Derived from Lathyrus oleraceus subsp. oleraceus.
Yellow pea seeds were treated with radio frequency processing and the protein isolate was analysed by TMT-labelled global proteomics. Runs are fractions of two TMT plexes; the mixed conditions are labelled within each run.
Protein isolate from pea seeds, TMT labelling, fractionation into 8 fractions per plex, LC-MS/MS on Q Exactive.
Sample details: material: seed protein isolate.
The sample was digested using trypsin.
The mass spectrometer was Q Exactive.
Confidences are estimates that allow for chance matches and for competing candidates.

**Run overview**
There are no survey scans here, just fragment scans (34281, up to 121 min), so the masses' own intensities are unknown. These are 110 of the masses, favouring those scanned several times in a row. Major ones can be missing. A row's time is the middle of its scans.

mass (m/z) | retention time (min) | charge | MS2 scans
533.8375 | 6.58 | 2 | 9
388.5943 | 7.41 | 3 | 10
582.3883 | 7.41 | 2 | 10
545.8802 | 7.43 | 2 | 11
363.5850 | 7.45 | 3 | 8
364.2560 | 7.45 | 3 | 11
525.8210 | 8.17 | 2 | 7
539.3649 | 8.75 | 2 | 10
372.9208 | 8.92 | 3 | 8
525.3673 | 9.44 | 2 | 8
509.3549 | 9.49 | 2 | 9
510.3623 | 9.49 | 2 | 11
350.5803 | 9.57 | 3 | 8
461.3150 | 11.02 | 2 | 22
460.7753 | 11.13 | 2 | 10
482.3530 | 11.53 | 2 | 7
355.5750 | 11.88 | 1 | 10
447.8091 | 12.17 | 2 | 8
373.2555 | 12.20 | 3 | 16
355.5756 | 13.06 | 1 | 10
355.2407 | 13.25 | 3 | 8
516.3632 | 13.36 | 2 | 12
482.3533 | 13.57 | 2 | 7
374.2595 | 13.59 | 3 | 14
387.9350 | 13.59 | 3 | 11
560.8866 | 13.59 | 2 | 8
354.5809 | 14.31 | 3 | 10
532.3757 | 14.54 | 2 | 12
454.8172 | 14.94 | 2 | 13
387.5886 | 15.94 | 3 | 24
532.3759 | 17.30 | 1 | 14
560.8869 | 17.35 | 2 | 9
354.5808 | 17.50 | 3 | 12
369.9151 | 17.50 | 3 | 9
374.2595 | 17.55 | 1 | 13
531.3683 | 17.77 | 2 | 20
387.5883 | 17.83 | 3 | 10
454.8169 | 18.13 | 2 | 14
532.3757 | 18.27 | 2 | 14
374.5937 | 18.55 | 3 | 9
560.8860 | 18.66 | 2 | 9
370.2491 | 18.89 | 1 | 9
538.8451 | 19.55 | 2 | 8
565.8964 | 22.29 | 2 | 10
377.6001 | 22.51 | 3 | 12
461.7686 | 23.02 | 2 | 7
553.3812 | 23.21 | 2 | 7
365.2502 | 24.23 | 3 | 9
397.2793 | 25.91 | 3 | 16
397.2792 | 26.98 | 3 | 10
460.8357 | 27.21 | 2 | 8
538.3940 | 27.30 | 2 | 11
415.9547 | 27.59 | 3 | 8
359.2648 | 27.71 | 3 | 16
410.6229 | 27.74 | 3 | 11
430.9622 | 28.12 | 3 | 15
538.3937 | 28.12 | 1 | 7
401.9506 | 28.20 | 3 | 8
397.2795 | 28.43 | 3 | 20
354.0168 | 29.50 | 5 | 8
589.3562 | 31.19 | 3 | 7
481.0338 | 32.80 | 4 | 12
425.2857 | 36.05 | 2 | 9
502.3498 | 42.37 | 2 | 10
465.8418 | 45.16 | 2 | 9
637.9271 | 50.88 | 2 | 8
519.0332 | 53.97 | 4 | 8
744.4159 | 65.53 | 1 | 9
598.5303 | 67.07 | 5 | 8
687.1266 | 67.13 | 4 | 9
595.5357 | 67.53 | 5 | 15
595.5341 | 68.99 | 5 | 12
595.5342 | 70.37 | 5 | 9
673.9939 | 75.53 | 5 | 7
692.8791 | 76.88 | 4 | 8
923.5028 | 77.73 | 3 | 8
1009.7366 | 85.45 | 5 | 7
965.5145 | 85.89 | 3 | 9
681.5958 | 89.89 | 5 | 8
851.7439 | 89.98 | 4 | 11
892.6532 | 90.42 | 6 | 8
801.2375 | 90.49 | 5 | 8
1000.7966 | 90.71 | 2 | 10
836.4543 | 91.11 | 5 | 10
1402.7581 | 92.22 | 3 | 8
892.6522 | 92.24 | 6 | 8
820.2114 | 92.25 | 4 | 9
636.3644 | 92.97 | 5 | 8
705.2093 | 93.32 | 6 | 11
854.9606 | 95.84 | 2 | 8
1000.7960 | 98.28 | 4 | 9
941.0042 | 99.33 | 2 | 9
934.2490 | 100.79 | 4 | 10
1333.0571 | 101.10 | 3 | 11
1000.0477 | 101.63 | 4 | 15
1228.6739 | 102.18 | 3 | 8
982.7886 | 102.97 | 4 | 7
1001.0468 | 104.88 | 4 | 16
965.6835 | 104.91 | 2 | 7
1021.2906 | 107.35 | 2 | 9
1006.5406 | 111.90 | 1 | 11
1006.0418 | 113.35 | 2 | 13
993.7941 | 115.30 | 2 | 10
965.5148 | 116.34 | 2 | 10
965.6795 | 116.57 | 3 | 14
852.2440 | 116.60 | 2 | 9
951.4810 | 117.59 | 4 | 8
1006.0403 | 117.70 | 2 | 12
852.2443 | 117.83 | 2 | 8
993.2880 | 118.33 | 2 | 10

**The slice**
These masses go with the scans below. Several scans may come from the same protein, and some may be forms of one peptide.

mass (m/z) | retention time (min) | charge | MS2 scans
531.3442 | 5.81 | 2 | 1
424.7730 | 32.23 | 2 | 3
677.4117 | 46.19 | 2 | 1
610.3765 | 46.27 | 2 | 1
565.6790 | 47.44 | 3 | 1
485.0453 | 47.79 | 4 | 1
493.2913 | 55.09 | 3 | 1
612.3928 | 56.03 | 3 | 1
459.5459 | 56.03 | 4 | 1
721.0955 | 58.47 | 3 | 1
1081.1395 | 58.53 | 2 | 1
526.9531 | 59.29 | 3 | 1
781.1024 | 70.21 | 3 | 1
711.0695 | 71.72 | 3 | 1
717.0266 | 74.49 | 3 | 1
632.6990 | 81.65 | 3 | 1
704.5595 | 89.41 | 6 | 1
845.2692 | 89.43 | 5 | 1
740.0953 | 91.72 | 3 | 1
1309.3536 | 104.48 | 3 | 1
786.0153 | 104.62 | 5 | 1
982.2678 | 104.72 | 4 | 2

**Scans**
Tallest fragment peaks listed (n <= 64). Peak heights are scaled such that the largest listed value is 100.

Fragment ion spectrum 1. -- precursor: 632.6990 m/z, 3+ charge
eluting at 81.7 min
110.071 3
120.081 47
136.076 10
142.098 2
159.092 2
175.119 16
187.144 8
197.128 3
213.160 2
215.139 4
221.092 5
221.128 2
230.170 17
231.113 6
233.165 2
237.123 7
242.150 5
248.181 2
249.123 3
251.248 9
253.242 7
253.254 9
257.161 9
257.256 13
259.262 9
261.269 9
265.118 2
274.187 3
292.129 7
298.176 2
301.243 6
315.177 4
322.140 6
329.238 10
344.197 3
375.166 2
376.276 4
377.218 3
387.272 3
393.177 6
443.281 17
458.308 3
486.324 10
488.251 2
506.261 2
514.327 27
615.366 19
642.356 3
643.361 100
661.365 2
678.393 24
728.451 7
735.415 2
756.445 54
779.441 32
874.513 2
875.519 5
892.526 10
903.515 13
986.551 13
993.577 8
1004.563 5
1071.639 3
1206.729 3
Ion assignments:
y1 +R: 175.119
y2 +V: 274.187
y3 +I: 387.272
y4 +A: 458.308
y6 +YG: 678.393
y7 +T: 779.441
y8 +L: 892.526
y9 +T: 993.577
b1 +(+229.16)-V: 329.238
b2 +N: 443.281
b4 +AE: 643.361
b5 +L: 756.445
b6 +F: 903.515
b7 +T: 1004.563
y2-NH3: 257.161
y6-NH3: 661.365
y8-H2O: 874.513
b7-H2O: 986.551
a1: 301.243
a3: 486.324
a4: 615.366
a5: 728.451
a6: 875.519
int TL-CO: 187.144
int TL-H2O: 197.128
int IV: 213.160
int TL: 215.139
int YG: 221.092
int FT-CO: 221.128
int FT-H2O: 231.113
int TY-CO: 237.123
int GAI: 242.150
int FT: 249.123
int TY: 265.118
int YGA: 292.129
int TYG: 322.140
int TYGA: 393.177
imm. F: 120.081
imm. Y: 136.076
intact tag: 230.170
Top hit: (+229.16)-VNAELFTLTYGAIVR
Match confidence: confident

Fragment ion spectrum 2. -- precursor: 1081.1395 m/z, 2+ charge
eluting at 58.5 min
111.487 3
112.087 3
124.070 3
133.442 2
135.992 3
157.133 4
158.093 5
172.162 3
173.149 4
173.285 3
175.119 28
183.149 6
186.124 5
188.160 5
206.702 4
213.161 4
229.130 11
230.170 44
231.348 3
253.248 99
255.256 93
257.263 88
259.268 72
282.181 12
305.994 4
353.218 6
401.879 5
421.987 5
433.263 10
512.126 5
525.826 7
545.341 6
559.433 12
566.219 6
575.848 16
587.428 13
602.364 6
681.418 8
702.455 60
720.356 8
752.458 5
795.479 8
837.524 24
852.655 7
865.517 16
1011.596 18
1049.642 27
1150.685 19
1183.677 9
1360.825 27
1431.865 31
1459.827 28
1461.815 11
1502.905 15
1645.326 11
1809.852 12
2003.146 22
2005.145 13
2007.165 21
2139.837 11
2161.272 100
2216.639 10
Ion assignments:
y1 +R: 175.119
y5: 545.341
y10: 1011.596
y12 +AT: 1183.677
y14 +YL: 1459.827
b1 +(+229.16)-K(+229.16): 587.428
b2 +D: 702.455
b3 +Y: 865.517
b5 +LA: 1049.642
b6 +T: 1150.685
b8 +PI: 1360.825
b9 +A: 1431.865
b10 +A: 1502.905
y1-NH3: 158.093
y2-NH3: 229.130
a1: 559.433
a3: 837.524
precursor: 2161.272
int PIA: 282.181
int PIAA: 353.218
imm. R-NH3: 112.087
intact tag: 230.170
Top hit: (+229.16)-K(+229.16)DYLATPIAANVSLAR
Match confidence: confident

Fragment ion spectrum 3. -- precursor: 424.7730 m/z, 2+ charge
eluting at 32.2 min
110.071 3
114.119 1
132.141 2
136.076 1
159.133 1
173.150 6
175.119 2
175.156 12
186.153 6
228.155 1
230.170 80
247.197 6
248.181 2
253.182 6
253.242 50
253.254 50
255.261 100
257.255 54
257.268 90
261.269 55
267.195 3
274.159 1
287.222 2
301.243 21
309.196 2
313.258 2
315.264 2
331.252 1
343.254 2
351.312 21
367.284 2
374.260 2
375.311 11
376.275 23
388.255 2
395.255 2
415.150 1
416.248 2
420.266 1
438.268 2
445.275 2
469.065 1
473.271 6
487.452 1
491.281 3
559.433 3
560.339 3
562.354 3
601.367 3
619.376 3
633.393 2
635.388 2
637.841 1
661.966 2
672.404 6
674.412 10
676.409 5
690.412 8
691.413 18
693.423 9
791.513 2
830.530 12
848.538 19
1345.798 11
Ion assignments: none made
Top hit: unidentified

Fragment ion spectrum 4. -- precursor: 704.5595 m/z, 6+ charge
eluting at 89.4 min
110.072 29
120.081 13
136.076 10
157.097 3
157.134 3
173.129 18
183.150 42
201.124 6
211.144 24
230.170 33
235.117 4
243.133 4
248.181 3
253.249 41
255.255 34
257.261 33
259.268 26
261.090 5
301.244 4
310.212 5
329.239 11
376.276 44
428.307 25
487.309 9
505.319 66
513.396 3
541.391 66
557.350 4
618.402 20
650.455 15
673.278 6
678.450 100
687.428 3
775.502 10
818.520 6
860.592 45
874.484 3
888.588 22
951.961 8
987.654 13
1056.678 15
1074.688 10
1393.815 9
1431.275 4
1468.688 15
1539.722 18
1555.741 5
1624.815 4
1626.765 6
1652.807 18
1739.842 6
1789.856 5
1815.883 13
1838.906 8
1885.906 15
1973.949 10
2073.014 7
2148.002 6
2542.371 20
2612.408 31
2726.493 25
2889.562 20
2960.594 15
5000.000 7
Ion assignments:
y1 +K(+229.16): 376.276
y2 +E: 505.319
y3 +L: 618.402
y5 +LS: 818.520
b1 +(+229.16)-V: 329.239
b2 +V: 428.307
b3 +L: 541.391
b4 +H: 678.450
b5 +P: 775.502
b6 +I: 888.588
b7 +V: 987.654
b8 +S: 1074.688
b19: 2542.371
b21 +AL: 2726.493
b22 +Y: 2889.562
b23 +A: 2960.594
y2-H2O: 487.309
y4-H2O: 687.428
b8-H2O: 1056.678
a1: 301.244
a3: 513.396
a4: 650.455
a6: 860.592
int LS-CO: 173.129
int PI-CO: 183.150
int LS: 201.124
int PI: 211.144
int EL: 243.133
int ME: 261.090
int PIV: 310.212
imm. H: 110.072
imm. F: 120.081
imm. Y: 136.076
intact tag: 230.170
Top hit: (+229.16)-VVLHPIVSPPSEFDHEK(+229.16)GDALYAMELALSLEK(+229.16)
Match confidence: confident

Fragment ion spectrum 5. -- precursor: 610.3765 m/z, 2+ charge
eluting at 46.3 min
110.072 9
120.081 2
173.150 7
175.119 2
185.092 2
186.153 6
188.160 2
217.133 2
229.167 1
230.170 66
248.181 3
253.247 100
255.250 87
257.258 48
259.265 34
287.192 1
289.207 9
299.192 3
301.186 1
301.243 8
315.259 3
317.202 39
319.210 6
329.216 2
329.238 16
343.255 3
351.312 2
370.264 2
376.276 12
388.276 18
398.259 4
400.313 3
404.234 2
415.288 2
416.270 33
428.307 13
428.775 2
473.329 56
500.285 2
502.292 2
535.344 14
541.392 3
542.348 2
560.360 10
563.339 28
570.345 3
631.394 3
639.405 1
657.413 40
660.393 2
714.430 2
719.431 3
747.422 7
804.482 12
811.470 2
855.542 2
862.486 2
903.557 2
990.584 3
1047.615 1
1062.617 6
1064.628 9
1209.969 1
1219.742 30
Ion assignments:
y1 +K(+229.16): 376.276
y2 +P: 473.329
y3 +S: 560.360
y4 +P: 657.413
y5 +F: 804.482
y6 +V: 903.557
b1 +(+229.16)-S: 317.202
b2 +V: 416.270
b3 +F: 563.339
b4 +P: 660.393
b5 +S: 747.422
y3-H2O: 542.348
y4-H2O: 639.405
b2-H2O: 398.259
a1: 289.207
a2: 388.276
a3: 535.344
a5: 719.431
precursor: 1219.742
imm. F: 120.081
intact tag: 230.170
Top hit: (+229.16)-SVFPSPK(+229.16)
Match confidence: confident

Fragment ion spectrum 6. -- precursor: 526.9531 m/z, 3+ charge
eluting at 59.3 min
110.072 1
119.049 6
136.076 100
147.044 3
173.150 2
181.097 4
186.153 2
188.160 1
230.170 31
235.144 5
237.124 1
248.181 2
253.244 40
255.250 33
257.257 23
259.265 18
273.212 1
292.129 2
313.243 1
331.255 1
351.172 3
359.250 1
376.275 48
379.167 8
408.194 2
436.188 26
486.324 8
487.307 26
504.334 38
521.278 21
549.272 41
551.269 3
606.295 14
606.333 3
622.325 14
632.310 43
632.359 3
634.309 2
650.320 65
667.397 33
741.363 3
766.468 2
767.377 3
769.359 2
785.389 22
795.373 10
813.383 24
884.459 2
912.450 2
Ion assignments:
y1 +K[+229.1629]: 376.275
y2 +Q: 504.334
y3 +Y: 667.397
y4 +V: 766.468
b1 +[+229.1629]-C[+45.9877]: 379.167
b2 +G: 436.188
b3 +L: 549.272
b4 +T: 650.320
b5 +Y: 813.383
b6 +V: 912.450
y1-NH3: 359.250
y2-H2O: 486.324
y2-NH3: 487.307
b4-H2O: 632.310
b5-H2O: 795.373
a1: 351.172
a2: 408.194
a4: 622.325
a5: 785.389
a6: 884.459
precursor-NH3^3: 521.278
int YQ: 292.129
imm. Y: 136.076
intact tag: 230.170
Top hit: [+229.1629]-C[+45.9877]GLTYVYQK[+229.1629]
Match confidence: fairly confident

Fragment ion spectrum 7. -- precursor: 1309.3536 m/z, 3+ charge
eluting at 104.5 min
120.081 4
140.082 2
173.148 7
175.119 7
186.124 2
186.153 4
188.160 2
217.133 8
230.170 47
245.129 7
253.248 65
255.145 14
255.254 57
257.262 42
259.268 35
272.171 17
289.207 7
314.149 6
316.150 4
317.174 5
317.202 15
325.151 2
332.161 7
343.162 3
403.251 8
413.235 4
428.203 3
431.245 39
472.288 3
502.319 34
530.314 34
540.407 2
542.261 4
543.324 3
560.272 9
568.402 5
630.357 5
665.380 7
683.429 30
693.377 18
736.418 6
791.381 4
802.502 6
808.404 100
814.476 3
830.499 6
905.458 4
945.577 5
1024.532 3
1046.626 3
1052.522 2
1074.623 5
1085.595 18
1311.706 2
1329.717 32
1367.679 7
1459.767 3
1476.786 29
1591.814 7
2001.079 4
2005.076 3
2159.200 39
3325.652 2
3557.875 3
Ion assignments:
y1 +R: 175.119
y2 +P: 272.171
y4 +SL: 472.288
y5 +A: 543.324
y6 +S: 630.357
y8 +AL: 814.476
y11 +PSS: 1085.595
y13 +PF: 1329.717
y14 +F: 1476.786
y15 +D: 1591.814
y18 +PLK(+229.16): 2159.200
b1 +(+229.16)-S: 317.202
b2 +N: 431.245
b3 +V: 530.314
b4 +Y: 693.377
b5 +D: 808.404
b6 +P: 905.458
b7 +F: 1052.522
b10 +SLD: 1367.679
y2-NH3: 255.145
y13-H2O: 1311.706
y14-NH3: 1459.767
b2-H2O: 413.235
b5-NH3: 791.381
a1: 289.207
a2: 403.251
a3: 502.319
a4: 665.380
a7: 1024.532
int PF-CO: 217.133
int PF: 245.129
int PFS-H2O: 314.149
int SLD: 316.150
int PFS: 332.161
int PSSA: 343.162
int PFSLD: 560.272
int PLK(+229.16): 568.402
int DPLK(+229.16): 683.429
int PLK(+229.16)DF: 830.499
imm. F: 120.081
intact tag: 230.170
Top hit: (+229.16)-SNVYDPFSLDVWDPLK(+229.16)DFPFPSSALSASLPR
Match confidence: leaning

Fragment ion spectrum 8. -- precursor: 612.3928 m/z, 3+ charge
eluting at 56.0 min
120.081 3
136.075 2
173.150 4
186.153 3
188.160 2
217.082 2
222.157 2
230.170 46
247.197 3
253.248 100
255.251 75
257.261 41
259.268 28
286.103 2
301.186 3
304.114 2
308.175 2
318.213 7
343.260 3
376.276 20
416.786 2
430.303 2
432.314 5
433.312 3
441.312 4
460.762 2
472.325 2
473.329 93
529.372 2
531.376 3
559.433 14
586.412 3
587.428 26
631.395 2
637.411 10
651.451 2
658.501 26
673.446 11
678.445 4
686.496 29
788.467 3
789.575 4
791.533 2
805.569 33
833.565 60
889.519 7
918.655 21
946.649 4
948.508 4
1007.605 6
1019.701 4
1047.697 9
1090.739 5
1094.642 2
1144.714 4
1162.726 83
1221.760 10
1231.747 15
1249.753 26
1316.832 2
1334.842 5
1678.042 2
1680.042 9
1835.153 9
Ion assignments:
y1 +K(+229.16): 376.276
y2 +P: 473.329
y3 +L: 586.412
y4 +S: 673.446
y5 +D: 788.467
y6 +T: 889.519
b1 +(+229.16)-K(+229.16): 587.428
b2 +V: 686.496
b3 +F: 833.565
b4 +I: 946.649
b5 +T: 1047.697
b6 +D: 1162.726
b7 +S: 1249.753
b6-H2O: 1144.714
b7-H2O: 1231.747
a1: 559.433
a2: 658.501
a3: 805.569
a4: 918.655
a5: 1019.701
a7: 1221.760
precursor: 1835.153
int TD: 217.082
int TDS-H2O: 286.103
int TDS: 304.114
imm. F: 120.081
intact tag: 230.170
Top hit: (+229.16)-K(+229.16)VFITDSLPK(+229.16)
Match confidence: confident

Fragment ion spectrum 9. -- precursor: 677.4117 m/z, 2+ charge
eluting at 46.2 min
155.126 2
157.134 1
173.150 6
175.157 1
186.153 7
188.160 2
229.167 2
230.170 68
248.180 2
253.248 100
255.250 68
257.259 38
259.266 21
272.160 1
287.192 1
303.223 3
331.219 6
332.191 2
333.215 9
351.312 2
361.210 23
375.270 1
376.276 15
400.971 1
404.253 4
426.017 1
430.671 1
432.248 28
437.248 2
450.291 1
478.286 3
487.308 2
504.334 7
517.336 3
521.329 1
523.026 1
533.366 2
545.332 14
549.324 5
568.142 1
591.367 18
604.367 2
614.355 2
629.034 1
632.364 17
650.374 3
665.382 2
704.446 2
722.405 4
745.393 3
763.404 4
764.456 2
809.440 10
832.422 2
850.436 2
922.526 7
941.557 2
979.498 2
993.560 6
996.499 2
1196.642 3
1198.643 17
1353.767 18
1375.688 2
Ion assignments:
y1 +K(+229.16): 376.276
y2 +Q: 504.334
y3 +S: 591.367
y4 +L: 704.446
b1 +(+229.16)-T: 331.219
b2 +F: 478.286
b3 +A: 549.324
b4 +T: 650.374
y2-NH3: 487.308
b4-H2O: 632.364
a1: 303.223
a2: 450.291
a3: 521.329
intact tag: 230.170
Top hit: (+229.16)-TFATLSQK(+229.16)
Match confidence: fairly confident
Apparently also in the isolation window: (+229.16)-MALSMSQK(+229.16) [z=2] - b2 432.248, b3 545.332, y4 722.405, b5 763.404, y5 809.440, b6 850.436, y6 922.526, y7 993.560

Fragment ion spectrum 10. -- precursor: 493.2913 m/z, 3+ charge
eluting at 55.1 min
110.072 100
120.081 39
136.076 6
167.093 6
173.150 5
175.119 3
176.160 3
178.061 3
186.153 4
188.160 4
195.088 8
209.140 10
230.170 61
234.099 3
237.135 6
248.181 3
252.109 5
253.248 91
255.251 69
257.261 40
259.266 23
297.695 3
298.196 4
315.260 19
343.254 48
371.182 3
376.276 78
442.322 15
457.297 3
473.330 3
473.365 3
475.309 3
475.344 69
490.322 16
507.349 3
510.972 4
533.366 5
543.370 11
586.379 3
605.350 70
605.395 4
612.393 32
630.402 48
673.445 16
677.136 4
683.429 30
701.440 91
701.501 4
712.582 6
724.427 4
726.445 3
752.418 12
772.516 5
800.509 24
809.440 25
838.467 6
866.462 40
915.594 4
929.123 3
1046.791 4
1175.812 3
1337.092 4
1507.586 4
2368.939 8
Ion assignments:
y1 +K(+229.16): 376.276
y2 +V: 475.344
y5 +GGH: 726.445
b1 +(+229.16)-L: 343.254
b2 +F: 490.322
b3 +D: 605.350
b4 +F: 752.418
b5 +G: 809.440
b6 +G: 866.462
a1: 315.260
a4: 724.427
a6: 838.467
int GH-CO: 167.093
int GH: 195.088
int HV-CO: 209.140
int HV: 237.135
int GGH: 252.109
imm. H: 110.072
imm. F: 120.081
intact tag: 230.170
Top hit: (+229.16)-LFDFGGHVK(+229.16)
Match confidence: confident

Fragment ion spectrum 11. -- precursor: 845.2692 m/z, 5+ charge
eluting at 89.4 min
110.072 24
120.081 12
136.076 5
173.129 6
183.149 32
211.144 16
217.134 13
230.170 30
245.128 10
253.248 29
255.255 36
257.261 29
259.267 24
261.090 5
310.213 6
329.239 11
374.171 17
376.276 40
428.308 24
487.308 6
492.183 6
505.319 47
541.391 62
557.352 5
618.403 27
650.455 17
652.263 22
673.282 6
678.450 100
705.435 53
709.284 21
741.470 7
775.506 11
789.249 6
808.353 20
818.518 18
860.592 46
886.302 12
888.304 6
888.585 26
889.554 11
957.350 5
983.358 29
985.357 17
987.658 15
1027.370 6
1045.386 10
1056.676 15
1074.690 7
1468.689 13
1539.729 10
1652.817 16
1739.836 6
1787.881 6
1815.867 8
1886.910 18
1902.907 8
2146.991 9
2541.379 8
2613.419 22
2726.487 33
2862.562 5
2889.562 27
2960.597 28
The same neutral mass as scan 4, at another charge and at about the same time. Shared peaks include scan 4's b8, b21, b22, b23, y1, y2, y3 and y5.
Ion assignments:
y1 +K(+229.16): 376.276
y2 +E: 505.319
y3 +L: 618.403
y4 +S: 705.435
y5 +L: 818.518
y6 +A: 889.554
b1 +(+229.16)-V: 329.239
b2 +V: 428.308
b3 +L: 541.391
b4 +H: 678.450
b5 +P: 775.506
b6 +I: 888.585
b7 +V: 987.658
b8 +S: 1074.690
b20: 2613.419
b21 +L: 2726.487
b22 +Y: 2889.562
b23 +A: 2960.597
y2-H2O: 487.308
b8-H2O: 1056.676
a4: 650.455
a6: 860.592
int PI-CO: 183.149
int PI: 211.144
int ME: 261.090
int PIV: 310.213
int PPSEFD: 673.282
imm. H: 110.072
imm. F: 120.081
imm. Y: 136.076
intact tag: 230.170
Top hit: (+229.16)-VVLHPIVSPPSEFDHEK(+229.16)GDALYAMELALSLEK(+229.16)
Match confidence: confident

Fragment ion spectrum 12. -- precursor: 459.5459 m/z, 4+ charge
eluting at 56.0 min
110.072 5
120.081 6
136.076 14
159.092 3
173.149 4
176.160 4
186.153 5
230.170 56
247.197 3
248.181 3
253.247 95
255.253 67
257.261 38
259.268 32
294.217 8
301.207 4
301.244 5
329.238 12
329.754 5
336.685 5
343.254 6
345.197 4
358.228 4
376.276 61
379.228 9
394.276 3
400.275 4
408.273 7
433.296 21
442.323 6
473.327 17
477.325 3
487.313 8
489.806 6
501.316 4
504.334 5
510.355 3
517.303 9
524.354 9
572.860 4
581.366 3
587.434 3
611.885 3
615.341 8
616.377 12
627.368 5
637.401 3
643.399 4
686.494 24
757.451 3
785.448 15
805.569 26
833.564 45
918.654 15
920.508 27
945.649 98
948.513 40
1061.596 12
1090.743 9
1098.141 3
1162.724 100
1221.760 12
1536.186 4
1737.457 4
The same neutral mass as scan 8, in a different charge state and at about the same time. Recurring here: scan 8's b1, b2, b3, b6, y1 and y2.
Ion assignments:
y1 +K(+229.16): 376.276
y2 +P: 473.327
b1 +(+229.16)-K(+229.16): 587.434
b1^2: 294.217
b2 +V: 686.494
b3 +F: 833.564
b5^2 +IT: 524.354
b6 +D: 1162.724
b6-H2O^2: 572.860
b7-H2O^2: 616.377
a3: 805.569
imm. F: 120.081
intact tag: 230.170
Top hit: (+229.16)-K(+229.16)VFITDSLPK(+229.16)
Match confidence: confident

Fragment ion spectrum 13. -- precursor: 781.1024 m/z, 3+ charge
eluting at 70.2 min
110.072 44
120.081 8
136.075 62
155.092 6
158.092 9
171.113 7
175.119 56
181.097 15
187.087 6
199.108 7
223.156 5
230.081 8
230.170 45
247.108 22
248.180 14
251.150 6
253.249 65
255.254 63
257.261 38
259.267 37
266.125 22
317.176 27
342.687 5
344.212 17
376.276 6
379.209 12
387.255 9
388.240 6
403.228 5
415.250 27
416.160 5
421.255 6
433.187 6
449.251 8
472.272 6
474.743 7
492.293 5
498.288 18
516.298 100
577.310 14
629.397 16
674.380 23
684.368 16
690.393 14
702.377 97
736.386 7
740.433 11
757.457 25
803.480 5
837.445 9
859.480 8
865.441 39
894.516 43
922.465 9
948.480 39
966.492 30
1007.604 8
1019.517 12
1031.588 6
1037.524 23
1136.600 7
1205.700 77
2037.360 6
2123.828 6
Ion assignments:
y1 +R: 175.119
y3 +LD: 403.228
y5 +II: 629.397
y6 +Q: 757.457
y7 +H: 894.516
y8 +I: 1007.604
y10 +PT: 1205.700
b1 +(+229.16)-N: 344.212
b2 +A: 415.250
b3 +T: 516.298
b4 +W: 702.377
b5 +Y: 865.441
b6 +T: 966.492
b7 +A: 1037.524
b8 +V: 1136.600
y1-NH3: 158.092
y6-NH3: 740.433
b3-H2O: 498.288
b4-H2O: 684.368
b6-H2O: 948.480
b7-H2O: 1019.517
a2: 387.255
a4: 674.380
a5: 837.445
int AV: 171.113
int PT-H2O: 181.097
int PT: 199.108
int IH-CO: 223.156
int IH: 251.150
int HQ: 266.125
int IHQ: 379.209
int PTIH: 449.251
int IHQI: 492.293
int PTIHQ: 577.310
int PTIHQI: 690.393
imm. H: 110.072
imm. Y: 136.075
intact tag: 230.170
Top hit: (+229.16)-NATWYTAVPTIHQIILDR
Match confidence: confident

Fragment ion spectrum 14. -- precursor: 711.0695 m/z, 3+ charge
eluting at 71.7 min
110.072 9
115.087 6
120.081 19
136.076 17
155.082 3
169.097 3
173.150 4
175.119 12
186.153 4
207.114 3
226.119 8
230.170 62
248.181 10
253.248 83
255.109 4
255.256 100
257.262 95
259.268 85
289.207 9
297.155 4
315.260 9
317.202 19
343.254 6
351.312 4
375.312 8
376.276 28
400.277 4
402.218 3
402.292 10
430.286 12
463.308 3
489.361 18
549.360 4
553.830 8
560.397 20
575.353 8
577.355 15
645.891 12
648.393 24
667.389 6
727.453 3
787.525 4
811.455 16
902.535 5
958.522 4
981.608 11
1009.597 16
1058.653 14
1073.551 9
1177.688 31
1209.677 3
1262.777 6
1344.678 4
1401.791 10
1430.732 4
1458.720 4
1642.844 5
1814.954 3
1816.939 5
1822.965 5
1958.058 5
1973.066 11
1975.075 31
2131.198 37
Ion assignments:
y1 +K(+229.16): 376.276
y2 +L: 489.361
y3 +A: 560.397
y5 +NI: 787.525
y7 +RD: 1058.653
b1 +(+229.16)-S: 317.202
b2 +L: 430.286
b3 +F: 577.355
b4 +A: 648.393
b5 +Y: 811.455
b6 +F: 958.522
b7 +D: 1073.551
b9 +RD: 1344.678
b10 +N: 1458.720
b12 +IA: 1642.844
a1: 289.207
a2: 402.292
a3: 549.360
a10: 1430.732
precursor: 2131.198
imm. F: 120.081
imm. Y: 136.076
intact tag: 230.170
Top hit: (+229.16)-SLFAYFDRDNIALK(+229.16)
Match confidence: confident

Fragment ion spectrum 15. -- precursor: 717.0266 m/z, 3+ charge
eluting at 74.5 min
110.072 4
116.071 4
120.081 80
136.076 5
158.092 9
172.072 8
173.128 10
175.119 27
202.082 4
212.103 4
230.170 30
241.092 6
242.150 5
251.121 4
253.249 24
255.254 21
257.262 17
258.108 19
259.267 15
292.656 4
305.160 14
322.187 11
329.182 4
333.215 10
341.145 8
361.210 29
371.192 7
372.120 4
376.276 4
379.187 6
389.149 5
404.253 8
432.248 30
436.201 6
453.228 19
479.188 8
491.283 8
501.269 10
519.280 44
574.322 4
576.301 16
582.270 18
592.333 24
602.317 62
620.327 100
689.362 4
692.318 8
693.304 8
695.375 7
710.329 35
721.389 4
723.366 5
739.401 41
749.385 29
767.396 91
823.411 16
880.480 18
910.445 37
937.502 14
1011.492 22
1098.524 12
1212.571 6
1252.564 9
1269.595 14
Ion assignments:
y1 +R: 175.119
y2 +F: 322.187
y3 +M: 453.228
y4 +E: 582.270
y5 +Q: 710.329
y6 +I: 823.411
y7 +S: 910.445
y8 +T: 1011.492
y9 +S: 1098.524
y10 +N: 1212.571
y11 +G: 1269.595
b1 +(+229.16)-M: 361.210
b2 +A: 432.248
b3 +S: 519.280
b4 +T: 620.327
b5 +F: 767.396
b6 +I: 880.480
b7 +G: 937.502
y1-NH3: 158.092
y2-NH3: 305.160
y3-NH3: 436.201
y5-H2O: 692.318
y5-NH3: 693.304
y11-NH3: 1252.564
b3-H2O: 501.269
b4-H2O: 602.317
b5-H2O: 749.385
a1: 333.215
a2: 404.253
a3: 491.283
a4: 592.333
a5: 739.401
int GN: 172.072
int NS: 202.082
int IQ: 242.150
int QE: 258.108
int SIQ: 329.182
int IQE: 371.192
int QEM: 389.149
imm. F: 120.081
intact tag: 230.170
Top hit: (+229.16)-MASTFIGNSTSIQEMFR
Match confidence: confident

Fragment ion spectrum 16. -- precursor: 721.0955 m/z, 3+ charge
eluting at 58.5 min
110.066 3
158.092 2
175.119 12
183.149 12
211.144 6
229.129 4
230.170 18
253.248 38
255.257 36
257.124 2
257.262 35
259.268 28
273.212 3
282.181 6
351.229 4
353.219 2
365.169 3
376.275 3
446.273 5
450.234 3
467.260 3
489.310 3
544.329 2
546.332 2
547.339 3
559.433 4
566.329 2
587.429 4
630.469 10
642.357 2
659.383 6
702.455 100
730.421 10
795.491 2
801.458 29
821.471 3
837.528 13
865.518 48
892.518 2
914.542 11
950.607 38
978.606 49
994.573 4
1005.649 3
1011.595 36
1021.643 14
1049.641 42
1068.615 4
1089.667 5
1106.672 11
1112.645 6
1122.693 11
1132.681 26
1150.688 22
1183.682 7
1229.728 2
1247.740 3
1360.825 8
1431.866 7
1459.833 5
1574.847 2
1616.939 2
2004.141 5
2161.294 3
Same neutral mass as scan 2, in a different charge state and at about the same time. Recurring here: that scan's b5, b6, b8, b9, y1, y10, y12 and y14.
Ion assignments:
y1 +R: 175.119
y4 +SLA: 446.273
y6 +NV: 659.383
y7 +A: 730.421
y8 +A: 801.458
y9 +I: 914.542
y10 +P: 1011.595
y11 +T: 1112.645
y12 +A: 1183.682
y14 +YL: 1459.833
y15 +D: 1574.847
b1 +(+229.16)-K(+229.16): 587.429
b2 +D: 702.455
b3 +Y: 865.518
b4 +L: 978.606
b5 +A: 1049.641
b6 +T: 1150.688
b7 +P: 1247.740
b8 +I: 1360.825
b9 +A: 1431.866
b11 +AN: 1616.939
y1-NH3: 158.092
y2-NH3: 229.129
y6-NH3: 642.357
y10-NH3: 994.573
b6-H2O: 1132.681
b7-H2O: 1229.728
a1: 559.433
a3: 837.528
a4: 950.607
a5: 1021.643
a6: 1122.693
int PI-CO: 183.149
int PI: 211.144
int AAN: 257.124
int PIA: 282.181
int PIAA: 353.219
int PIAAN: 467.260
int PIAANV: 566.329
intact tag: 230.170
Top hit: (+229.16)-K(+229.16)DYLATPIAANVSLAR
Match confidence: confident

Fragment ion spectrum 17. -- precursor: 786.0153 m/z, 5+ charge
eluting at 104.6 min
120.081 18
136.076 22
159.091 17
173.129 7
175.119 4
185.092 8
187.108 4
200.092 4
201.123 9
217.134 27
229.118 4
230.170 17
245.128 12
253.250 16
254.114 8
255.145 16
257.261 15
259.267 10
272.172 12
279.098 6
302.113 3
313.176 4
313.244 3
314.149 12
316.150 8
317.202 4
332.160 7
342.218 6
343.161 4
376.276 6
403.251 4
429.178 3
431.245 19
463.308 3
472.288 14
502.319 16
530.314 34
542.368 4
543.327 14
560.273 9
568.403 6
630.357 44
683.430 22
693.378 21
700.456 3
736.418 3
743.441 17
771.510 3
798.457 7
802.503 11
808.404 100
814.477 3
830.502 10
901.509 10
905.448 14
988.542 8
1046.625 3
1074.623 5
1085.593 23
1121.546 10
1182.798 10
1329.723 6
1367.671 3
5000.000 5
Ion assignments:
y1 +R: 175.119
y2 +P: 272.172
y4 +SL: 472.288
y5 +A: 543.327
y6 +S: 630.357
y7 +L: 743.441
y8 +A: 814.477
y9 +S: 901.509
y10 +S: 988.542
y11 +P: 1085.593
y13 +PF: 1329.723
b1 +(+229.16)-S: 317.202
b2 +N: 431.245
b3 +V: 530.314
b4 +Y: 693.378
b5 +D: 808.404
b10: 1367.671
y2-NH3: 255.145
b8-H2O: 1121.546
a2: 403.251
a3: 502.319
int SL-CO: 173.129
int PS: 185.092
int SL: 201.123
int PF-CO: 217.134
int LD: 229.118
int PF: 245.128
int YD: 279.098
int WD: 302.113
int PFS-H2O: 314.149
int SLD: 316.150
int PFS: 332.160
int PSSA: 343.161
int PFSLD: 560.273
int PLK(+229.16): 568.403
int DPLK(+229.16): 683.430
int PLK(+229.16)DF: 830.502
imm. F: 120.081
imm. Y: 136.076
imm. W: 159.091
intact tag: 230.170
Top hit: (+229.16)-SNVYDPFSLDVWDPLK(+229.16)DFPFPSSALSASLPR
Match confidence: leaning

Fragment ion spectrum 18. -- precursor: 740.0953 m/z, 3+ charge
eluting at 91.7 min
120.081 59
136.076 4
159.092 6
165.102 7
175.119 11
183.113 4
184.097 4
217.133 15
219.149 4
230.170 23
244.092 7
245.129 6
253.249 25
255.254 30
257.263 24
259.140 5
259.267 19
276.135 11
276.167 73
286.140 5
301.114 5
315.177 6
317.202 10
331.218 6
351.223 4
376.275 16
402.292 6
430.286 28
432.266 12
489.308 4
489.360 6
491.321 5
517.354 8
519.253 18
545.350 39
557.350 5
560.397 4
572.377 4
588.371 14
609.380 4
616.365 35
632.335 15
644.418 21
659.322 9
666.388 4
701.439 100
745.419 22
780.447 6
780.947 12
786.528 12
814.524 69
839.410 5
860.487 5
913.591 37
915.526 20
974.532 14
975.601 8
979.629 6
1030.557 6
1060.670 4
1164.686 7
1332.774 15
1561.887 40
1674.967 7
Ion assignments:
y1 +R: 175.119
y2 +T: 276.167
y5 +GAD: 519.253
y6 +L: 632.335
y7 +I: 745.419
y9 +GI: 915.526
y10 +D: 1030.557
b1 +(+229.16)-T: 331.218
b2 +T: 432.266
b3 +I: 545.350
b4 +V: 644.418
b5 +G: 701.439
b6 +L: 814.524
b7 +V: 913.591
b8 +F: 1060.670
y2-NH3: 259.140
a3: 517.354
a6: 786.528
int QD: 244.092
int FQ: 276.135
int DGI: 286.140
int QDG: 301.114
imm. F: 120.081
intact tag: 230.170
Top hit: (+229.16)-TTIVGLVFQDGIILGADTR
Match confidence: confident

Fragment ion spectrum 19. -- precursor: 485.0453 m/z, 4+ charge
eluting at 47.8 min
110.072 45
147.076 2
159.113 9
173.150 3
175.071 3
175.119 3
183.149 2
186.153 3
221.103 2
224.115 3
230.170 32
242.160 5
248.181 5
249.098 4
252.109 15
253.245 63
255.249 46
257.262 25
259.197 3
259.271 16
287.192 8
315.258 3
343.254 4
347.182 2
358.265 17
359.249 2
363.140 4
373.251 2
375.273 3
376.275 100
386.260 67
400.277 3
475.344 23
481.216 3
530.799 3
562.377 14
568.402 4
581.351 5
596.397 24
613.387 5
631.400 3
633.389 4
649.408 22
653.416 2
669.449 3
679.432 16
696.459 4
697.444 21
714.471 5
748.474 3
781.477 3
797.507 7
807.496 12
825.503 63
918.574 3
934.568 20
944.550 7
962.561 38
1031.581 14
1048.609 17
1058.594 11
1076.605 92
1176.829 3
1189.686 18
Ion assignments:
y1 +K(+229.16): 376.275
y2 +V: 475.344
y3 +S: 562.377
y4 +S: 649.408
y5 +V: 748.474
b1 +(+229.16)-G: 287.192
b2 +V: 386.260
b4 +PL: 596.397
b5 +T: 697.444
b6 +Q: 825.503
b7 +H: 962.561
b8 +N: 1076.605
b9 +L: 1189.686
y1-NH3: 359.249
y4-H2O: 631.400
b5-H2O: 679.432
b6-H2O: 807.496
b7-H2O: 944.550
b8-H2O: 1058.594
a1: 259.197
a2: 358.265
a4: 568.402
a5: 669.449
a6: 797.507
a7: 934.568
a8: 1048.609
int SS-CO: 147.076
int SS: 175.071
int HN-CO: 224.115
int HN: 252.109
int TQHN: 481.216
imm. H: 110.072
intact tag: 230.170
Top hit: (+229.16)-GVPLTQHNLVSSVK(+229.16)
Match confidence: confident

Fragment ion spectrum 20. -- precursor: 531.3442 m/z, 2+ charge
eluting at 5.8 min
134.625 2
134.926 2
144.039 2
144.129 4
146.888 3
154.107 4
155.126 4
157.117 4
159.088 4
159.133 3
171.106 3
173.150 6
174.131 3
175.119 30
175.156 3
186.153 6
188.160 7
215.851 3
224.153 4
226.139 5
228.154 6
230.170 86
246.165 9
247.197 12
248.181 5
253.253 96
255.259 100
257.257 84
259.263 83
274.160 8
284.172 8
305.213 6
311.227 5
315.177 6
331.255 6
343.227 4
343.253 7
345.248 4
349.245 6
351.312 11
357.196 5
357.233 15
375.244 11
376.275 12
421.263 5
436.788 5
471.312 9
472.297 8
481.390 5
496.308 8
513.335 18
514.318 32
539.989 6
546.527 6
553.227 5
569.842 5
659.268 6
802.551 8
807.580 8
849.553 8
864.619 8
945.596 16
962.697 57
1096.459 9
Ion assignments: none made
Top hit: none found

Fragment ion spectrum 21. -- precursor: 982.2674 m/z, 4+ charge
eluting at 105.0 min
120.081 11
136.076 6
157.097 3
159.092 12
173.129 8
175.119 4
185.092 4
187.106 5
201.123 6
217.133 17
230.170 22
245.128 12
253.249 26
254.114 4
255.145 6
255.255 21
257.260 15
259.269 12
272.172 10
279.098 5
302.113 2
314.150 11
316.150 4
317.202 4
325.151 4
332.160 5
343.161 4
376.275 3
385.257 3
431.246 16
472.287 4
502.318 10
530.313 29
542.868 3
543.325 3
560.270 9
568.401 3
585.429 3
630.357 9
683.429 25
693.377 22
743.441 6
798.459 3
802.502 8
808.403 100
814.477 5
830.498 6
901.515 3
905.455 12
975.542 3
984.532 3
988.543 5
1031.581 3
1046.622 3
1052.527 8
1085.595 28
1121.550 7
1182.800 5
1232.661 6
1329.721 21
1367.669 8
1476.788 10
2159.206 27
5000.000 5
Ion assignments:
y1 +R: 175.119
y2 +P: 272.172
y3 +L: 385.257
y4 +S: 472.287
y5 +A: 543.325
y6 +S: 630.357
y7 +L: 743.441
y8 +A: 814.477
y9 +S: 901.515
y10 +S: 988.543
y11 +P: 1085.595
y12 +F: 1232.661
y13 +P: 1329.721
y14 +F: 1476.788
y17^2 +LK(+229.16)D: 1031.581
y18 +P: 2159.206
b1 +(+229.16)-S: 317.202
b2 +N: 431.246
b3 +V: 530.313
b4 +Y: 693.377
b5 +D: 808.403
b6 +P: 905.455
b7 +F: 1052.527
b10 +SLD: 1367.669
y2-NH3: 255.145
b8-H2O: 1121.550
a3: 502.318
int PS-CO: 157.097
int SL-CO: 173.129
int PS: 185.092
int SL: 201.123
int PF-CO: 217.133
int PF: 245.128
int YD: 279.098
int WD: 302.113
int PFS-H2O: 314.150
int SLD: 316.150
int PFS: 332.160
int PSSA: 343.161
int PFSLD: 560.270
int PLK(+229.16): 568.401
int DPLK(+229.16): 683.429
int PLK(+229.16)DF: 830.498
imm. F: 120.081
imm. Y: 136.076
imm. W: 159.092
intact tag: 230.170
Top hit: (+229.16)-SNVYDPFSLDVWDPLK(+229.16)DFPFPSSALSASLPR
Match confidence: leaning

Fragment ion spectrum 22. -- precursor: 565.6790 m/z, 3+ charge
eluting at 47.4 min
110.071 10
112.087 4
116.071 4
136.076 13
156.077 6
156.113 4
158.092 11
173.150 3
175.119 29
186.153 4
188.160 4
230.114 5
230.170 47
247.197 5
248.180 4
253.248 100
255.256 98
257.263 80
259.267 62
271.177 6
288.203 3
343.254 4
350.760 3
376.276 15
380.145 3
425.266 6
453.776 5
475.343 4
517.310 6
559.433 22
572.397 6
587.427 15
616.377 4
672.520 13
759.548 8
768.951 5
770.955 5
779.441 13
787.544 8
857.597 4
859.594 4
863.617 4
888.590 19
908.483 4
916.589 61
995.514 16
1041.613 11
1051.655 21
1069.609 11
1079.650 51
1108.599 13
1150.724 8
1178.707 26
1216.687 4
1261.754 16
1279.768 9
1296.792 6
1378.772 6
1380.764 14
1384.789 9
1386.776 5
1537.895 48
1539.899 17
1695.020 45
Ion assignments:
y1 +R: 175.119
y2 +L: 288.203
y4 +TQ: 517.310
y5 +V: 616.377
y6 +Y: 779.441
y7 +E: 908.483
y8 +S: 995.514
y9 +I: 1108.599
b1 +(+229.16)-K(+229.16): 587.427
b2^2 +I: 350.760
b3 +S: 787.544
b4 +E: 916.589
b5 +Y: 1079.650
b6 +V: 1178.707
b7 +T: 1279.768
y1-NH3: 158.092
y2-NH3: 271.177
b7-H2O: 1261.754
a1: 559.433
a2: 672.520
a3: 759.548
a4: 888.590
a5: 1051.655
a6: 1150.724
precursor: 1695.020
int SEY: 380.145
imm. R-NH3: 112.087
imm. Y: 136.076
intact tag: 230.170
Top hit: (+229.16)-K(+229.16)ISEYVTQLR
Match confidence: confident

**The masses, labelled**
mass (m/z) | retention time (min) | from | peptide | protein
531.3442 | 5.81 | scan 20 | unknown | -
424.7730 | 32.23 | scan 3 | unknown | -
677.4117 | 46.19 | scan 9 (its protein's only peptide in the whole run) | (+229.16)-TFATLSQK(+229.16) | Cytochrome P450 (Q6YA92) (rests on one peptide)
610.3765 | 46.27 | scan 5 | (+229.16)-SVFPSPK(+229.16) | TUBB1 (or a close relative)
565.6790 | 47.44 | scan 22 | (+229.16)-K(+229.16)ISEYVTQLR | Ferritin (A0A9D4W0Q4)
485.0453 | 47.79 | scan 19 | (+229.16)-GVPLTQHNLVSSVK(+229.16) | Oxalate--CoA ligase (A0A9D5GWX9)
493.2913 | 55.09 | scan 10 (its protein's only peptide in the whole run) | (+229.16)-LFDFGGHVK(+229.16) | Cytochrome P450 (A0A9D5BGF8) (rests on one peptide)
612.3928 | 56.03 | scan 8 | (+229.16)-K(+229.16)VFITDSLPK(+229.16) | Oxalate--CoA ligase (A0A9D5GWX9)
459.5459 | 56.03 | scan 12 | (+229.16)-K(+229.16)VFITDSLPK(+229.16) | Oxalate--CoA ligase (A0A9D5GWX9)
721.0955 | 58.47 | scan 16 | (+229.16)-K(+229.16)DYLATPIAANVSLAR | Ferritin (A0A9D4W0Q4)
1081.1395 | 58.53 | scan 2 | (+229.16)-K(+229.16)DYLATPIAANVSLAR | Ferritin (A0A9D4W0Q4)
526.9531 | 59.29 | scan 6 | [+229.1629]-C[+45.9877]GLTYVYQK[+229.1629] | Ubiquitin-like domain-containing protein (A0A9D4WY76)
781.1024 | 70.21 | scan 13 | (+229.16)-NATWYTAVPTIHQIILDR | Oxalate--CoA ligase (A0A9D5GWX9)
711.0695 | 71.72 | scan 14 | (+229.16)-SLFAYFDRDNIALK(+229.16) | Ferritin (A0A9D4W0Q4)
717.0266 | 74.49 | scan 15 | (+229.16)-MASTFIGNSTSIQEMFR | TUBB1 (or a close relative)
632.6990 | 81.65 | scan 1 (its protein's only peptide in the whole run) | (+229.16)-VNAELFTLTYGAIVR | Trafficking protein particle complex subunit (A0A9D4ZWW4) (rests on one peptide)
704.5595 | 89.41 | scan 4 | (+229.16)-VVLHPIVSPPSEFDHEK(+229.16)GDALYAMELALSLEK(+229.16) | Ferritin (A0A9D4W0Q4)
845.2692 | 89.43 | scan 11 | (+229.16)-VVLHPIVSPPSEFDHEK(+229.16)GDALYAMELALSLEK(+229.16) | Ferritin (A0A9D4W0Q4)
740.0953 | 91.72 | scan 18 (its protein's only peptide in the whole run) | (+229.16)-TTIVGLVFQDGIILGADTR | Proteasome subunit beta (A0A9D5B5E5) (rests on one peptide)
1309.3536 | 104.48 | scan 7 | (+229.16)-SNVYDPFSLDVWDPLK(+229.16)DFPFPSSALSASLPR (uncertain) | -
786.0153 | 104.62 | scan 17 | (+229.16)-SNVYDPFSLDVWDPLK(+229.16)DFPFPSSALSASLPR (uncertain) | -
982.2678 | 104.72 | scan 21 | (+229.16)-SNVYDPFSLDVWDPLK(+229.16)DFPFPSSALSASLPR (uncertain) | -

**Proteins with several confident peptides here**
- Scans 2, 4, 11, 14, 16 and 22: 4 peptides of Ferritin (KIW84_076769, A0A9D4W0Q4). These scans cover residues 67-82, 109-122, 153-184 and 223-232 of its 250 residues.
- Scans 5 and 15: 2 peptides of Tubulin beta-1 chain (TUBB1, P29500). These scans cover residues 168-174 and 363-379 of its 450 residues. Each could also come from a close relative.
- Scans 8, 12, 13 and 19: 3 peptides of Oxalate--CoA ligase (KIW84_012863, A0A9D5GWX9). These scans cover residues 186-199, 260-277 and 493-502 of its 521 residues.